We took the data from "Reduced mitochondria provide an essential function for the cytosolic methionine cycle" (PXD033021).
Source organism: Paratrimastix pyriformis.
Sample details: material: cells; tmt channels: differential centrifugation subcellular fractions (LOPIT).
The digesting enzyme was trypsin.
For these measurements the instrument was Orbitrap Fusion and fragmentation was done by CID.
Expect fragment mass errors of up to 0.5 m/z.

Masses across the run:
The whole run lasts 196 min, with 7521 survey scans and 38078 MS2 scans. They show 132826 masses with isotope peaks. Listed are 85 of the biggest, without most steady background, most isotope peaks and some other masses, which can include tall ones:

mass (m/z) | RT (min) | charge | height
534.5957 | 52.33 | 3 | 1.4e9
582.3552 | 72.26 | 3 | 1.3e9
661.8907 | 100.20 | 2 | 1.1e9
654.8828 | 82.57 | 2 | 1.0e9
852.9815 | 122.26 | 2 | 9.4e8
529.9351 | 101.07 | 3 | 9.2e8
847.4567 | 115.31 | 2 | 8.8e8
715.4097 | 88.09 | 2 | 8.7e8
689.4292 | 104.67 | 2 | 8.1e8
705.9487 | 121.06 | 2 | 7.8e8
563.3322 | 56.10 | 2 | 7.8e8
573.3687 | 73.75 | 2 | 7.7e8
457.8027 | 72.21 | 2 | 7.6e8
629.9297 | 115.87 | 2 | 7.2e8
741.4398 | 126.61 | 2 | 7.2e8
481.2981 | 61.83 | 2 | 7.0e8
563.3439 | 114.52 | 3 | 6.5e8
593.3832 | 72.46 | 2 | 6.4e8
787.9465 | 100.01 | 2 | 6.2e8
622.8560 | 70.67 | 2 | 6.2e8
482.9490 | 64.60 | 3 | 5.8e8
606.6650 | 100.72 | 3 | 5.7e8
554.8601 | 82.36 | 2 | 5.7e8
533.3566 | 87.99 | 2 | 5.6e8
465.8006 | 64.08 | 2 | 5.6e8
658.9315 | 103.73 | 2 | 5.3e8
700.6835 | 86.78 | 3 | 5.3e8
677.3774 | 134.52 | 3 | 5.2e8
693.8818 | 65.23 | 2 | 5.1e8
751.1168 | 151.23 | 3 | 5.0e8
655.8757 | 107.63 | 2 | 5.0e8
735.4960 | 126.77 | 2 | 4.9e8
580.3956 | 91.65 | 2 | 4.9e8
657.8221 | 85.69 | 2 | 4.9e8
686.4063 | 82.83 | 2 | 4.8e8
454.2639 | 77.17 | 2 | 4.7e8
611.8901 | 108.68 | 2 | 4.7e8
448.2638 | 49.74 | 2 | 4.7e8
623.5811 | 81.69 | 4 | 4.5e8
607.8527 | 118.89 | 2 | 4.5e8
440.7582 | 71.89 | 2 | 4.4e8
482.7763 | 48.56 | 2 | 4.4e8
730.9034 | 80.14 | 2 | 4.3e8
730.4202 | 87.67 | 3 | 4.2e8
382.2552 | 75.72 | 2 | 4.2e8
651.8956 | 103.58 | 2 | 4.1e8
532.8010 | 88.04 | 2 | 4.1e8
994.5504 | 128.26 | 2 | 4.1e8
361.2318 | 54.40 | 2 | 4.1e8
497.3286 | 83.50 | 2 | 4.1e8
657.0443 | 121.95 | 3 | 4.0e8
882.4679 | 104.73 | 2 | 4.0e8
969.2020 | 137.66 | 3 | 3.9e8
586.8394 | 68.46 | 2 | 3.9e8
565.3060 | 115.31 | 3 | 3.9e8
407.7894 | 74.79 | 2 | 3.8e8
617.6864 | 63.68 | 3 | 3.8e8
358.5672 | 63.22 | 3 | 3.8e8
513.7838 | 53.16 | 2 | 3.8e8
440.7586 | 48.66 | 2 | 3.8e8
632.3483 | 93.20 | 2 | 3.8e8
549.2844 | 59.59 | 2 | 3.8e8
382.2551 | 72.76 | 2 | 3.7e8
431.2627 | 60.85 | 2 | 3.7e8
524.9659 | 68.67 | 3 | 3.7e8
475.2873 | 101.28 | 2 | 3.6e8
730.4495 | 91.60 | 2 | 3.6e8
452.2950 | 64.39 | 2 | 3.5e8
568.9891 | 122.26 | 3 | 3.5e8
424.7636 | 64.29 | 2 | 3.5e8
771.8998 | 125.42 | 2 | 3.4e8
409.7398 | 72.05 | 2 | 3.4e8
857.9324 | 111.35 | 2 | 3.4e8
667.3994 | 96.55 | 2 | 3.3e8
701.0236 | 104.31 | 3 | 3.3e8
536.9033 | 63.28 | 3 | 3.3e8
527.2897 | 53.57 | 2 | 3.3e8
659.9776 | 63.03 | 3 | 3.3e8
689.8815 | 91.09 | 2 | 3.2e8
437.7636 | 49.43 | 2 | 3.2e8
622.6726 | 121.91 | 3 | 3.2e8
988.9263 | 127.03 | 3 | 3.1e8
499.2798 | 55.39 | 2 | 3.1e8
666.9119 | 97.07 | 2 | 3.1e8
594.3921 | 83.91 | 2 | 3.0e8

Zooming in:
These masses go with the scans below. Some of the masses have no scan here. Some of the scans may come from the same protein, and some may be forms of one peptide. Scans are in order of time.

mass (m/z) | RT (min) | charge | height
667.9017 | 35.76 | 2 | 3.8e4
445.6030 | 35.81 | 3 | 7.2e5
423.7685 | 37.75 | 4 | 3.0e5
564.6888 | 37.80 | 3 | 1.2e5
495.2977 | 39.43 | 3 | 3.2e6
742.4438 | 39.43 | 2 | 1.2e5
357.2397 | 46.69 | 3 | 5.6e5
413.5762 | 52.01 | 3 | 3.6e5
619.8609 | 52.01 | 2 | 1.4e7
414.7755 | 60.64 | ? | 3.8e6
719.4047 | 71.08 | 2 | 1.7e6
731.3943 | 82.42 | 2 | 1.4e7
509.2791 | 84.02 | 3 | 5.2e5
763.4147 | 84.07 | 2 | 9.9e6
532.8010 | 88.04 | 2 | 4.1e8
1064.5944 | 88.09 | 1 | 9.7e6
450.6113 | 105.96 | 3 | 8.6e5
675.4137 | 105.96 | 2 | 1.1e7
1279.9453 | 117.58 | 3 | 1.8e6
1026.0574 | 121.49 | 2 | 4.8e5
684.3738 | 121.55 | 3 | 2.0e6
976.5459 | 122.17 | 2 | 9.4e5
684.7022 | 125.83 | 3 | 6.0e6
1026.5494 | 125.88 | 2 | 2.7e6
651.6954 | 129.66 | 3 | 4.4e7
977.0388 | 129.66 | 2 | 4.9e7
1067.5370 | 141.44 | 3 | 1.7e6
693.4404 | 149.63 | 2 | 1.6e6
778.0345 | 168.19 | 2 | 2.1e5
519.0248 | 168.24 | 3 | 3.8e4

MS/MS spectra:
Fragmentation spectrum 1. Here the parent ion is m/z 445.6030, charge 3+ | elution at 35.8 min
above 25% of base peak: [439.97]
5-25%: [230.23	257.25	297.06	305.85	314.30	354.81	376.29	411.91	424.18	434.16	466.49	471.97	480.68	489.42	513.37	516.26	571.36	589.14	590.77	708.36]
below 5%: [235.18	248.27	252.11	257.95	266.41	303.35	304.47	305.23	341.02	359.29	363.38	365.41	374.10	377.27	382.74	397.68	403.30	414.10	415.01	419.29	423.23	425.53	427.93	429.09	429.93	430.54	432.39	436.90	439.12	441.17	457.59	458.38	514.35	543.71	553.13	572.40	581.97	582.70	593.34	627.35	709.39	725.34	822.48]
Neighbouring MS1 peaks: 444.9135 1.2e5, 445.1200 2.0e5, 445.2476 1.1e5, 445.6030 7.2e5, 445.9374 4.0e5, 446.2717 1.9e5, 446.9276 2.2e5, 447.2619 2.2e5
ID: [TMT6plex]-ELVHNHK[TMT6plex] [very high, 99%]
Source protein: 40S ribosomal protein S6 (PAPYR_10162, A0ABQ8UC79)
Interpreted peaks:
439.97: precursor-H2O+++
411.91: b5++
513.37: y2
376.29: y1
314.30: y3++
571.36: b3
354.81: b4++
480.68: b6++
708.36: b4
257.25: y2++
382.74: y4++
627.35: y3
822.48: b5
572.40: b3 13C
514.35: y2 13C
709.39: b4 13C
377.27: y1 13C

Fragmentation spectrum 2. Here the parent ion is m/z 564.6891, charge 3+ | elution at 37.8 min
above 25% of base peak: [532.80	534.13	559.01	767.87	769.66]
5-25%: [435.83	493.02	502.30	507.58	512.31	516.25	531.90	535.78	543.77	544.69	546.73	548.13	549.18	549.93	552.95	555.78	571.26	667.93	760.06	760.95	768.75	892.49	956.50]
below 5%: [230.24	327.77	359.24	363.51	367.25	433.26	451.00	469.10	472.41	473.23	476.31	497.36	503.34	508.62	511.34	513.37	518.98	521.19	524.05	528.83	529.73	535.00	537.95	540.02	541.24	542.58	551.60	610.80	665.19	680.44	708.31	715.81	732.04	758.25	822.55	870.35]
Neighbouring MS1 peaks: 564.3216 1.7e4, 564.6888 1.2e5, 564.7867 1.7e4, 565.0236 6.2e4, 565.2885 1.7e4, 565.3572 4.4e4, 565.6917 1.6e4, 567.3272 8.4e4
Relative to scan 1, this peptide measures about 357.26 Da heavier. Shared peaks include scan 1's b3, b4 and b5. Moved by the same mass, divided by the ion's charge: that scan's y3++ to 493.02 (y4++ here).
ID: [TMT6plex]-ELVHNHK[TMT6plex]K[TMT6plex] [very high, 99%]
Source protein: 40S ribosomal protein S6 (PAPYR_10162, A0ABQ8UC79)
Interpreted peaks:
559.01: precursor-H2O+++
493.02: y4++
571.26: b3
472.41: b2
708.31: b4
822.55: b5

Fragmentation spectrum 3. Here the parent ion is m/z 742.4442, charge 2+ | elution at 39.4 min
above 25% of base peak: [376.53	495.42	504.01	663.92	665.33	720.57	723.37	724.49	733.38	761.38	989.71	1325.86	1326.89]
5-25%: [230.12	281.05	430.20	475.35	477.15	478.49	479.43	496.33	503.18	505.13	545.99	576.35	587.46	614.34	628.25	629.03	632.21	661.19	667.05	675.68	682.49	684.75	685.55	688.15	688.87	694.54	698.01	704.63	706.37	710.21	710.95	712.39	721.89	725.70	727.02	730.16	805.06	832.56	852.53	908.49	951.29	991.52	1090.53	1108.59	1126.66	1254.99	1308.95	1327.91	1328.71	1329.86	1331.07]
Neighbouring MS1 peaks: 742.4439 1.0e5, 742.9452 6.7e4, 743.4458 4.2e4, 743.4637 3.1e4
ID: K[TMT6plex]HHEFTVK[TMT6plex] [high, 85%]; or [TMT6plex]-KHHEFTVK[TMT6plex] [very low, 10%]
The peaks do not settle the modification site.
Source protein: 40S ribosomal protein S6 (PAPYR_10162, A0ABQ8UC79)
Interpreted peaks (top candidate):
989.71: y6
495.42: b2 or y6++
723.37: y4
733.38: precursor-H2O++
761.38: b4
576.35: y3
908.49: b5
1108.59: b7
852.53: y5
475.35: y2
1126.66: y7
991.52: b6-H2O
614.34: b3-H2O
706.37: y4-NH3
1090.53: b7-H2O

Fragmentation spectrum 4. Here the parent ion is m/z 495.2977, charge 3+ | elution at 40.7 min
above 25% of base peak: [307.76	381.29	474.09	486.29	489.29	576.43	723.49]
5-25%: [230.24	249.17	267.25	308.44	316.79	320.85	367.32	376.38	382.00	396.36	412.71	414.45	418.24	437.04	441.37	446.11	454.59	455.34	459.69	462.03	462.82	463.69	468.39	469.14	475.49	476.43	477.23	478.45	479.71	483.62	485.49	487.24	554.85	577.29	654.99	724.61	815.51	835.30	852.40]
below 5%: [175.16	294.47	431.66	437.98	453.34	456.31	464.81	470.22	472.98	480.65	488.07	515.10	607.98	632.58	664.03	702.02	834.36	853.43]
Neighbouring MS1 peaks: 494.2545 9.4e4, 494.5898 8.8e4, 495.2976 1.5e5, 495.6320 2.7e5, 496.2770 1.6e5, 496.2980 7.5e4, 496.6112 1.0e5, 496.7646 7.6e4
The same neutral mass as scan 3, in a different charge state. A modification may sit on another residue here, which would move the fragments between the two sites. The peaks in common include that scan's y2, y3, y4 and y5.
ID: [TMT6plex]-KHHEFTVK[TMT6plex] [low, 55%]; or K[TMT6plex]HHEFTVK[TMT6plex] [very low, 10%]
The peaks do not settle the modification site.
Source protein: 40S ribosomal protein S6 (PAPYR_10162, A0ABQ8UC79), if the peptide is right
Interpreted peaks (top candidate):
381.29: b4++
723.49: y4
489.29: precursor-H2O+++
576.43: y3
486.29: y6-H2O++
454.59: b5++
376.38: y1
852.40: y5
475.49: y2
316.79: b3++
724.61: y4 13C
577.29: y3 13C
853.43: y5 13C

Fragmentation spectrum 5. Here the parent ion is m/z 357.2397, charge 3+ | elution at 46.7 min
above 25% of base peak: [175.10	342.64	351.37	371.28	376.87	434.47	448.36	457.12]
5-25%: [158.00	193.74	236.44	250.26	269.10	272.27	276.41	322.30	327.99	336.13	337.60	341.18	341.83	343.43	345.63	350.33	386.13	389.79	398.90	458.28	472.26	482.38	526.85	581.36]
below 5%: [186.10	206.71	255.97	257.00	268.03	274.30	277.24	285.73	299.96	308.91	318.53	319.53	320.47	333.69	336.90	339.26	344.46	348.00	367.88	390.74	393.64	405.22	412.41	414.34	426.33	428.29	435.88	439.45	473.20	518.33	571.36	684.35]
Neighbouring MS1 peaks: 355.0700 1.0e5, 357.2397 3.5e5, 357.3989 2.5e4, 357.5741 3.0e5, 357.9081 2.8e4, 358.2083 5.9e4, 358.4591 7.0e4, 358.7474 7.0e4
ID: [TMT6plex]-RLVTPVR [very high, 99%]
Source protein: 40S ribosomal protein S6 (PAPYR_10162, A0ABQ8UC79)
Interpreted peaks:
342.64: y6++
448.36: b6++
351.37: precursor-H2O+++
175.10: y1
371.28: y3
350.33: b4++
472.26: y4
482.38: b2-NH3
389.79: b5-H2O++
581.36: b3-NH3
193.74: b1++
158.00: y1-NH3
398.90: b5++
236.44: y4++
386.13: b1
571.36: y5
274.30: y2
473.20: y4 13C
684.35: y6

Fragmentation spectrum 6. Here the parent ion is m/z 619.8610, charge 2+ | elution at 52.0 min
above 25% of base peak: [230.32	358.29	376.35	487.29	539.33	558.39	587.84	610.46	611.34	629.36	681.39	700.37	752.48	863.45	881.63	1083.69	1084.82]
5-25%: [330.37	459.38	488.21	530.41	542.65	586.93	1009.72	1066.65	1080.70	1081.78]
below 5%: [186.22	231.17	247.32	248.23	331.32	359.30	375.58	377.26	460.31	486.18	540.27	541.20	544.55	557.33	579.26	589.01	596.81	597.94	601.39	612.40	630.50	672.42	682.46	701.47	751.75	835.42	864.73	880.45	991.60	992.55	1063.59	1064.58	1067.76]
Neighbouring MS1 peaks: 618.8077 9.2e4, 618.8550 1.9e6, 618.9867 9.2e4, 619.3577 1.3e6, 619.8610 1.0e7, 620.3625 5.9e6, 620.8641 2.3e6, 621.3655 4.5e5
ID: [TMT6plex]-QEAAAYK[TMT6plex] [very high, 99%]
Source protein: 40S ribosomal protein S6 (PAPYR_10162, A0ABQ8UC79)
Interpreted peaks:
487.29: b2
752.48: y5
881.63: y6
558.39: b3
610.46: y3
681.39: y4
539.33: y2
700.37: b5
358.29: b1
376.35: y1
863.45: b6
629.36: b4
330.37: a1
459.38: a2
488.21: b2 13C
530.41: a3
601.39: a4
541.20: b3-NH3
835.42: a6
701.47: b5 13C
672.42: a5
630.50: b4 13C
377.26: y1 13C

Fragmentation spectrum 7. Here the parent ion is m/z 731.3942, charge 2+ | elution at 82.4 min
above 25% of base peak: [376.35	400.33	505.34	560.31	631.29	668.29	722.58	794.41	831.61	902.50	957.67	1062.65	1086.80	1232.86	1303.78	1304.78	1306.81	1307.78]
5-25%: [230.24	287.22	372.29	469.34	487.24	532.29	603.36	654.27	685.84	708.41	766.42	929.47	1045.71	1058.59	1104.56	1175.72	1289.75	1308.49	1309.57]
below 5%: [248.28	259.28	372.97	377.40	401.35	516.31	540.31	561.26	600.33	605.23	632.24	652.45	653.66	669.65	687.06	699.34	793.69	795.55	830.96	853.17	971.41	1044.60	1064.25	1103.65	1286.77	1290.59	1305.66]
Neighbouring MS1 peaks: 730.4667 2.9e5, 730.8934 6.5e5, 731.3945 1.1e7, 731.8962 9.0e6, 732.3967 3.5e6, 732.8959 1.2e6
ID: [TMT6plex]-GIC[Carbamidomethyl]AYYQ[Deamidated]K[TMT6plex] [very high, 99%]
Source protein: 40S ribosomal protein S16-1 (PAPYR_5594, A0ABQ8UHB8)
Interpreted peaks:
1062.65: y6
668.29: y3
376.35: y1
831.61: y4
794.41: b5
902.50: y5
631.29: b4
560.31: b3
722.58: precursor-H2O++
505.34: y2
957.67: b6
400.33: b2
287.22: b1
372.29: a2
603.36: a4
1175.72: y7
766.42: a5
1058.59: a7
929.47: a6
259.28: a1
401.35: b2 13C
795.55: b5 13C
1044.60: y6-H2O
561.26: b3 13C
377.40: y1 13C
632.24: b4 13C

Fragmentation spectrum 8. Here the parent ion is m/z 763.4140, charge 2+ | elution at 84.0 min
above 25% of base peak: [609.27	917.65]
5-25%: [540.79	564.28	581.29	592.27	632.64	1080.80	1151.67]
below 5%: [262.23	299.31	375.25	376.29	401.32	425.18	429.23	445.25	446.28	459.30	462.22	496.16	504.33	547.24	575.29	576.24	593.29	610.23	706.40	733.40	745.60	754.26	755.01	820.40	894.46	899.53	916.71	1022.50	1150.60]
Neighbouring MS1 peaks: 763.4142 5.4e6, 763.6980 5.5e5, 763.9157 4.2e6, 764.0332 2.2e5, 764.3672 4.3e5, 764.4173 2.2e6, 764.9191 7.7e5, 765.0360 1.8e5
ID: FNIAYPSTGAQK[TMT6plex] [very high, 99%]
Source protein: 40S ribosomal protein S6 (PAPYR_10162, A0ABQ8UC79)
Interpreted peaks:
917.65: y7
609.27: b5
592.27: b5-NH3
1080.80: y8
581.29: a5
632.64: y4
540.79: y8++
1151.67: y9
446.28: b4
459.30: y7++
262.23: b2
375.25: b3
610.23: b5 13C
429.23: b4-NH3
504.33: y2
733.40: y5
894.46: b8
1150.60: b11
593.29: b5-NH3 13C
1022.50: b10
706.40: b6

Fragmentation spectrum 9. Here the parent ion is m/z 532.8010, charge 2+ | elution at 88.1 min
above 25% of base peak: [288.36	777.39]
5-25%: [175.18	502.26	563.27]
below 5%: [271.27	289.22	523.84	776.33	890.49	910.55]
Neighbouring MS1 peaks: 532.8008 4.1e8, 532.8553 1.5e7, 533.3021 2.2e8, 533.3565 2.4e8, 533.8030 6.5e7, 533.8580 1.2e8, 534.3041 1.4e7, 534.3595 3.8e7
ID: [TMT6plex]-FADVDIR [very high, 98%]
Source protein: 40S ribosomal protein S16-1 (PAPYR_5594, A0ABQ8UHB8)
Interpreted peaks:
777.39: b5
288.36: y2
563.27: b3
502.26: y4
175.18: y1
271.27: y2-NH3
890.49: b6

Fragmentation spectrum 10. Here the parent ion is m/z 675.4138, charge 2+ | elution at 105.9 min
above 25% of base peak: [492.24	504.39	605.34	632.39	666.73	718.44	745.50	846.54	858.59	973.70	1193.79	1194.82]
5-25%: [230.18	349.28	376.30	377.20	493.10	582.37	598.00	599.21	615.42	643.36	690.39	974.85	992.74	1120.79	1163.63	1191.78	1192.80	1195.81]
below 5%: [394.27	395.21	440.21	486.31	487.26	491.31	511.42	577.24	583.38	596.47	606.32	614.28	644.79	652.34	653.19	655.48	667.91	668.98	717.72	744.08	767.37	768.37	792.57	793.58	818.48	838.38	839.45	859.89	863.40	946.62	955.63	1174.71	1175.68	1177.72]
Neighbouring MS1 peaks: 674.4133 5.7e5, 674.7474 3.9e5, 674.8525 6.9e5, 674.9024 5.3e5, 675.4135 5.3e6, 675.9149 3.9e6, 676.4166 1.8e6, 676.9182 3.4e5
ID: [TMT6plex]-FDLIQQK[TMT6plex] [very high, 99%]
Source protein: ABM domain-containing protein (PAPYR_4513, A0ABQ8URU5)
Interpreted peaks:
492.24: b2
858.59: y5
666.73: precursor-H2O++
632.39: y3
605.34: b3
718.44: b4
745.50: y4
846.54: b5
973.70: y6
504.39: y2
376.30: y1
974.85: y6 13C
615.42: y3-NH3
349.28: a1
493.10: b2 13C
818.48: a5
955.63: y6-H2O
946.62: a6
486.31: y2-H2O
606.32: b3 13C

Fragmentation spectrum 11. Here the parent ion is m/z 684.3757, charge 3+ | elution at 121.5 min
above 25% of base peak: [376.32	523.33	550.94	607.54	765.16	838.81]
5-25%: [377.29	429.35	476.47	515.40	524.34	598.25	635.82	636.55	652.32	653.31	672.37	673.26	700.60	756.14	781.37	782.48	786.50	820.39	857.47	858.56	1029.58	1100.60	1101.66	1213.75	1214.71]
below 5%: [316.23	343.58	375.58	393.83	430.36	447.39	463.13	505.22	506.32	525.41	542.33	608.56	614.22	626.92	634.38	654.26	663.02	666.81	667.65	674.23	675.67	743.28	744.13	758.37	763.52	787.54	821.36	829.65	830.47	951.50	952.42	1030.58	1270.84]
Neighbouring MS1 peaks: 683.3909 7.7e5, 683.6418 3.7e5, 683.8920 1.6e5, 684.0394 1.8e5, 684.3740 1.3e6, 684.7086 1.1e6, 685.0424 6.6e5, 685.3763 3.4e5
ID: [TMT6plex]-ISNEIAGDALGEEFK[TMT6plex] [very high, 99%]
Source protein: 40S ribosomal protein S6 (PAPYR_10162, A0ABQ8UC79)
Interpreted peaks:
838.81: b14++
550.94: b9++
607.54: b10++
523.33: y2
765.16: b13++
376.32: y1
652.32: y3
700.60: b12++
635.82: b11++
524.34: y2 13C
786.50: b5
515.40: b8++
1100.60: b9
781.37: y4
429.35: b6++
653.31: y3 13C
857.47: b6
673.26: b4
377.29: y1 13C
1101.66: b9 13C
1213.75: b10
1029.58: b8
820.39: y5-H2O
858.56: b6 13C
787.54: b5 13C
951.50: y6
1030.58: b8 13C
1270.84: b11
674.23: b4 13C
634.38: y3-H2O
505.22: y2-H2O

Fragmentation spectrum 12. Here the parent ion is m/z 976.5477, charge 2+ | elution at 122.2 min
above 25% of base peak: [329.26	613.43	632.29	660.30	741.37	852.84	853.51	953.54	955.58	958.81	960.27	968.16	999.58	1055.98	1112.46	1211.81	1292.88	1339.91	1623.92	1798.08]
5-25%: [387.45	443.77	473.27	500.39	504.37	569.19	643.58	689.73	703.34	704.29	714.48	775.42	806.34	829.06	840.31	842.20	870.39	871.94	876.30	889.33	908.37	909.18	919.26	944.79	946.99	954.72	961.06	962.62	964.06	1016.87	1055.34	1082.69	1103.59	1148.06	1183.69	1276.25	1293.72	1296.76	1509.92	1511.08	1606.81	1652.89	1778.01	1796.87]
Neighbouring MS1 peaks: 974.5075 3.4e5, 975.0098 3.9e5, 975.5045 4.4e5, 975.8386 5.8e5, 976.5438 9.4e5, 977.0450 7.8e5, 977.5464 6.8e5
ID: [TMT6plex]-VNGC[Carbamidomethyl]PIELVQPEVLR [very high, 99%]
Source protein: 40S ribosomal protein S16-1 (PAPYR_5594, A0ABQ8UHB8)
Interpreted peaks:
1292.88: y11
1339.91: b10
1112.46: b8
1623.92: y14
999.58: b7
953.54: y8
1211.81: b9
660.30: b4
613.43: y5
853.51: b6-NH3
741.37: y6
329.26: b1
1509.92: y13
1082.69: y9
840.31: y7
870.39: b6
1293.72: y11 13C
500.39: b3
1183.69: a9
387.45: y3
1778.01: b14
954.72: y8 13C
1606.81: y14-NH3
1511.08: y13 13C

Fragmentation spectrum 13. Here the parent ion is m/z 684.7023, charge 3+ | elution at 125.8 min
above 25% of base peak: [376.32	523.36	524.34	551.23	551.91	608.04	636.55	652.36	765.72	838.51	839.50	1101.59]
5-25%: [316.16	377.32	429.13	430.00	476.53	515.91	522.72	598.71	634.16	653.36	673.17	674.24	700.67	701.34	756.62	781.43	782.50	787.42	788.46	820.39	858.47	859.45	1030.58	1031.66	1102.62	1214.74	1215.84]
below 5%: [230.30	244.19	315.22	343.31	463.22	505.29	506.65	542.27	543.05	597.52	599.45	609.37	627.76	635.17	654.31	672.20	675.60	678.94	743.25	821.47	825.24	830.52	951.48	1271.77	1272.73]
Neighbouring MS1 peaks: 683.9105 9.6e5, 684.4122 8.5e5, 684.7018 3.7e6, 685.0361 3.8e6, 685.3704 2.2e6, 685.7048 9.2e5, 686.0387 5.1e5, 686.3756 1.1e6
Against scan 11, the neutral mass is about 0.98 Da heavier. Recurring here: scan 11's b9++, b10++, y1, y2, y3, y4 and y6.
ID: [TMT6plex]-ISN[Deamidated]EIAGDALGEEFK[TMT6plex] [high, 90%]
Source protein: 40S ribosomal protein S6 (PAPYR_10162, A0ABQ8UC79)
Interpreted peaks:
608.04: b10++
523.36: y2
765.72: b13++
376.32: y1
838.51: y5
551.23: b9++
636.55: b11++
652.36: y3
524.34: y2 13C
1101.59: b9
701.34: b12++
1102.62: b9 13C
787.42: b5
653.36: y3 13C
515.91: b8++
781.43: y4
1214.74: b10
858.47: b6
430.00: b6++
377.32: y1 13C
476.53: y6++
756.62: b13-H2O++
820.39: y5-H2O
1030.58: b8
782.50: y4 13C
788.46: b5 13C
859.45: b6 13C
1031.66: b8 13C
343.31: b1
951.48: y6
542.27: b9-H2O++
1271.77: b11
315.22: a1
505.29: y2-H2O

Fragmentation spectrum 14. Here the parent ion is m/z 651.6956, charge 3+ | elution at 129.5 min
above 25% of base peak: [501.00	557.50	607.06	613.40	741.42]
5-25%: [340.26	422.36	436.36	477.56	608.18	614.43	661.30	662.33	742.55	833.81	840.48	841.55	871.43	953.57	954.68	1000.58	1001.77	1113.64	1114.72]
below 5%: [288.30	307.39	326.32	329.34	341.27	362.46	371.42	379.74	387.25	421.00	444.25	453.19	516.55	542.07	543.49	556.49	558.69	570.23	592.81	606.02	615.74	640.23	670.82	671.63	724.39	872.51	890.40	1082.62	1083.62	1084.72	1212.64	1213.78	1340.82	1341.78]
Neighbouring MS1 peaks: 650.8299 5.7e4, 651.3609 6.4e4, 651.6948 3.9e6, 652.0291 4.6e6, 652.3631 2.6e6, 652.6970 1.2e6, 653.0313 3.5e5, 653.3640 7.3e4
Compared with scan 12, this peptide measures about 0.98 Da heavier. Recurring here: that scan's y3, y5, y6, y7, y8 and y9.
ID: [TMT6plex]-VN[Deamidated]GC[Carbamidomethyl]PIELVQPEVLR [very high, 98%]
Source protein: 40S ribosomal protein S16-1 (PAPYR_5594, A0ABQ8UHB8)
Interpreted peaks:
607.06: b9++
557.50: b8++
613.40: y5
501.00: b7++
741.42: y6
742.55: y6 13C
614.43: y5 13C
1000.58: b7
661.30: b4
840.48: y7
436.36: b6++
1001.77: b7 13C
841.55: y7 13C
1113.64: b8
1114.72: b8 13C
871.43: b6
477.56: y8++
662.33: b4 13C
953.57: y8
1082.62: y9
371.42: y6++
421.00: y7++
670.82: b10++
542.07: y9++
288.30: y2
307.39: y5++
872.51: b6 13C
724.39: y6-NH3
1212.64: b9
387.25: y3
444.25: b2

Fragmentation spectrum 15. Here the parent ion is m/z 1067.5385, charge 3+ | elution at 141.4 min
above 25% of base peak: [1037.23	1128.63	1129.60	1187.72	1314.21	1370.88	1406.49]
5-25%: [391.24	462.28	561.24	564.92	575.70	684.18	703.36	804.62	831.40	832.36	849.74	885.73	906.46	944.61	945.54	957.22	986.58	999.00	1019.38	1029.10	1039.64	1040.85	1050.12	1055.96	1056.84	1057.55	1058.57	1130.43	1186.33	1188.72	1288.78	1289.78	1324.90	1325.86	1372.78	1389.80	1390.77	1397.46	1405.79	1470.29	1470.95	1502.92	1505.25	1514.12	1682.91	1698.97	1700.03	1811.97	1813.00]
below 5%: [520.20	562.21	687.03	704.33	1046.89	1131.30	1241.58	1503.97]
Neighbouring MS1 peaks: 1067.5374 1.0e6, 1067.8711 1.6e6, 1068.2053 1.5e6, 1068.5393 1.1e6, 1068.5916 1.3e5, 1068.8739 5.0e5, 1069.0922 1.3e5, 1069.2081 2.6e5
ID: [TMT6plex]-SEDPNLTAAPVDC[Carbamidomethyl]VLTTNEIQQLAESR [very high, 99%]
Source protein: Hydrogenase-like Nar1 protein (PAPYR_8084, A0ABQ8UGR6)
Interpreted peaks:
1128.63: b9
1129.60: b9 13C
1187.72: y10
1037.23: y18++
885.73: b6
1389.80: y12
1057.55: b8
831.40: y7
462.28: y4
391.24: y3
1288.78: y11
1058.57: b8 13C
561.24: b3
1811.97: b15
1470.29: b25++
1813.00: b15 13C
1405.79: b24++
986.58: b7
703.36: y6
957.22: b16++
564.92: b9++
1188.72: y10 13C
944.61: y8
1324.90: b11
832.36: y7 13C
1502.92: y13
1390.77: y12 13C
1372.78: y12-NH3
945.54: y8 13C
1700.03: b14 13C
906.46: b15++
1514.12: b26++
1039.64: b8-H2O
1325.86: b11 13C
1698.97: b14
1289.78: y11 13C
1503.97: y13 13C
704.33: y6 13C
562.21: b3 13C

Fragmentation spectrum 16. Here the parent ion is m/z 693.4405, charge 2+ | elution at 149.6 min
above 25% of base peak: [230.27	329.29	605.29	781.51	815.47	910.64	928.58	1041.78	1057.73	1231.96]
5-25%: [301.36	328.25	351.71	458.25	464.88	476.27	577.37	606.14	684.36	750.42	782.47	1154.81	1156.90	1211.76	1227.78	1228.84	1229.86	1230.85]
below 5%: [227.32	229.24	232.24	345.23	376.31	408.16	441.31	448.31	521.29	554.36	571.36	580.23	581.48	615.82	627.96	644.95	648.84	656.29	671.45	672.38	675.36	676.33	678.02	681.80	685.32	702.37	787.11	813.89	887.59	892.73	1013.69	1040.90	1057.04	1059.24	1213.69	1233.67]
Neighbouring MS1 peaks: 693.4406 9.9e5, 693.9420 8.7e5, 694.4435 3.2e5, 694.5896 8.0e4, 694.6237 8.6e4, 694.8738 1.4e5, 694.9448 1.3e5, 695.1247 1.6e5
ID: [TMT6plex]-VFEPILLLGR [very high, 99%]
Source protein: 40S ribosomal protein S16-1 (PAPYR_5594, A0ABQ8UHB8)
Interpreted peaks:
1057.73: y9
781.51: y7
605.29: b3
928.58: b6
329.29: b1
815.47: b5
1041.78: b7
910.64: y8
301.36: a1
476.27: b2
1211.76: b9
577.37: a3
328.25: y3-NH3
1154.81: b8
782.47: y7 13C
606.14: b3 13C
571.36: y5
345.23: y3
441.31: y4-NH3
448.31: a2
702.37: b4
232.24: y2
1013.69: a7
554.36: y5-NH3

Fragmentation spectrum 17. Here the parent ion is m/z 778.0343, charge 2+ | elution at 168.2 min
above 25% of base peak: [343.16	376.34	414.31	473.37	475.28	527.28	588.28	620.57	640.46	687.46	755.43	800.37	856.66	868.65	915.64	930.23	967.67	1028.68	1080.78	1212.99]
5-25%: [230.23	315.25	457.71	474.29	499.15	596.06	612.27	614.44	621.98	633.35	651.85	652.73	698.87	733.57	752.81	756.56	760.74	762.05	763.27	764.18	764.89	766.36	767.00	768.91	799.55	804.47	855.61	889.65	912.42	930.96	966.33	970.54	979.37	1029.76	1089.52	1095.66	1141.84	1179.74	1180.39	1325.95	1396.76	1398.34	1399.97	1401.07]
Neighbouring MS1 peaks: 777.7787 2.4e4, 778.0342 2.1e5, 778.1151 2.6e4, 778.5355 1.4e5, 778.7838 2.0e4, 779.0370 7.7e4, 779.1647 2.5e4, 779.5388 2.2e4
ID: [TMT6plex]-IAILDLVLVK[TMT6plex] [very high, 99%]
Source protein: 40S ribosomal protein S6 (PAPYR_10162, A0ABQ8UC79)
Interpreted peaks:
755.43: b5
967.67: b7
800.37: y5
588.28: y3
475.28: y2
1028.68: y7
376.34: y1
868.65: b6
915.64: y6
414.31: b2
1080.78: b8
527.28: b3
343.16: b1
640.46: b4
1212.99: y9
687.46: y4
756.56: b5 13C
1141.84: y8
1179.74: b9
1029.76: y7 13C
768.91: precursor-H2O++
315.25: a1

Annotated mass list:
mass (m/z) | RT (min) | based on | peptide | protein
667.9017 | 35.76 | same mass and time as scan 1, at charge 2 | [TMT6plex]-ELVHNHK[TMT6plex] | 40S ribosomal protein S6 (A0ABQ8UC79)
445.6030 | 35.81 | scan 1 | [TMT6plex]-ELVHNHK[TMT6plex] | 40S ribosomal protein S6 (A0ABQ8UC79)
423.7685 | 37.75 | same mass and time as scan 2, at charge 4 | [TMT6plex]-ELVHNHK[TMT6plex]K[TMT6plex] | 40S ribosomal protein S6 (A0ABQ8UC79)
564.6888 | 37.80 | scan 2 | [TMT6plex]-ELVHNHK[TMT6plex]K[TMT6plex] | 40S ribosomal protein S6 (A0ABQ8UC79)
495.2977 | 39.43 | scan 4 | [TMT6plex]-KHHEFTVK[TMT6plex] (uncertain) | 40S ribosomal protein S6 (A0ABQ8UC79), if the peptide is right
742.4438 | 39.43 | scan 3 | K[TMT6plex]HHEFTVK[TMT6plex] (site uncertain) | 40S ribosomal protein S6 (A0ABQ8UC79)
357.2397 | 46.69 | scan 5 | [TMT6plex]-RLVTPVR | 40S ribosomal protein S6 (A0ABQ8UC79)
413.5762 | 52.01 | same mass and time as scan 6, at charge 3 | [TMT6plex]-QEAAAYK[TMT6plex] | 40S ribosomal protein S6 (A0ABQ8UC79)
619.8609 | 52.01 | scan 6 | [TMT6plex]-QEAAAYK[TMT6plex] | 40S ribosomal protein S6 (A0ABQ8UC79)
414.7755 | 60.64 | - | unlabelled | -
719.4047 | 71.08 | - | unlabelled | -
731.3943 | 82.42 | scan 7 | [TMT6plex]-GIC[Carbamidomethyl]AYYQ[Deamidated]K[TMT6plex] | 40S ribosomal protein S16-1 (A0ABQ8UHB8)
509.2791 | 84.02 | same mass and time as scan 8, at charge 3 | FNIAYPSTGAQK[TMT6plex] | 40S ribosomal protein S6 (A0ABQ8UC79)
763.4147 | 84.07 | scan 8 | FNIAYPSTGAQK[TMT6plex] | 40S ribosomal protein S6 (A0ABQ8UC79)
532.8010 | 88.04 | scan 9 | [TMT6plex]-FADVDIR | 40S ribosomal protein S16-1 (A0ABQ8UHB8)
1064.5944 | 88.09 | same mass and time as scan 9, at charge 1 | [TMT6plex]-FADVDIR | 40S ribosomal protein S16-1 (A0ABQ8UHB8)
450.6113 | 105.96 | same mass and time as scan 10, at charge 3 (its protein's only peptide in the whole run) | [TMT6plex]-FDLIQQK[TMT6plex] | ABM domain-containing protein (A0ABQ8URU5) (rests on one peptide)
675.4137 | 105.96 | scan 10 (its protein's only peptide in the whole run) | [TMT6plex]-FDLIQQK[TMT6plex] | ABM domain-containing protein (A0ABQ8URU5) (rests on one peptide)
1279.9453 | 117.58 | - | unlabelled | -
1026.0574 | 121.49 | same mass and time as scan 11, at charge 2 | [TMT6plex]-ISNEIAGDALGEEFK[TMT6plex] | 40S ribosomal protein S6 (A0ABQ8UC79)
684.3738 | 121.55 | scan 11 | [TMT6plex]-ISNEIAGDALGEEFK[TMT6plex] | 40S ribosomal protein S6 (A0ABQ8UC79)
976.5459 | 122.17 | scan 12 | [TMT6plex]-VNGC[Carbamidomethyl]PIELVQPEVLR | 40S ribosomal protein S16-1 (A0ABQ8UHB8)
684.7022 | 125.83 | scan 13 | [TMT6plex]-ISN[Deamidated]EIAGDALGEEFK[TMT6plex] | 40S ribosomal protein S6 (A0ABQ8UC79)
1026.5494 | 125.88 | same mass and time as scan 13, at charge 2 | [TMT6plex]-ISN[Deamidated]EIAGDALGEEFK[TMT6plex] | 40S ribosomal protein S6 (A0ABQ8UC79)
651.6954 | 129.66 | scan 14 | [TMT6plex]-VN[Deamidated]GC[Carbamidomethyl]PIELVQPEVLR | 40S ribosomal protein S16-1 (A0ABQ8UHB8)
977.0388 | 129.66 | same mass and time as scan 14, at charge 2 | [TMT6plex]-VN[Deamidated]GC[Carbamidomethyl]PIELVQPEVLR | 40S ribosomal protein S16-1 (A0ABQ8UHB8)
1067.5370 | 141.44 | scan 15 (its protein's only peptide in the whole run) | [TMT6plex]-SEDPNLTAAPVDC[Carbamidomethyl]VLTTNEIQQLAESR | Hydrogenase-like Nar1 protein (A0ABQ8UGR6) (rests on one peptide)
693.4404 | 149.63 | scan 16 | [TMT6plex]-VFEPILLLGR | 40S ribosomal protein S16-1 (A0ABQ8UHB8)
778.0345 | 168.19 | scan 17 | [TMT6plex]-IAILDLVLVK[TMT6plex] | 40S ribosomal protein S6 (A0ABQ8UC79)
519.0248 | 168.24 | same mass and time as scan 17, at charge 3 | [TMT6plex]-IAILDLVLVK[TMT6plex] | 40S ribosomal protein S6 (A0ABQ8UC79)

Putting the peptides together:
- Scans 1, 2, 3, 5, 6, 8, 11, 13 and 17: 8 peptides of 40S ribosomal protein S6 (PAPYR_10162, A0ABQ8UC79). These scans cover residues 3-14, 32-46, 106-115, 174-180, 184-191 and 200-214 of its 234 residues. Scan 4 may belong here too.
- Scans 7, 9, 12, 14 and 16: 4 peptides of 40S ribosomal protein S16-1 (PAPYR_5594, A0ABQ8UHB8). These scans cover residues 32-46, 49-58, 61-67 and 89-96 of its 144 residues.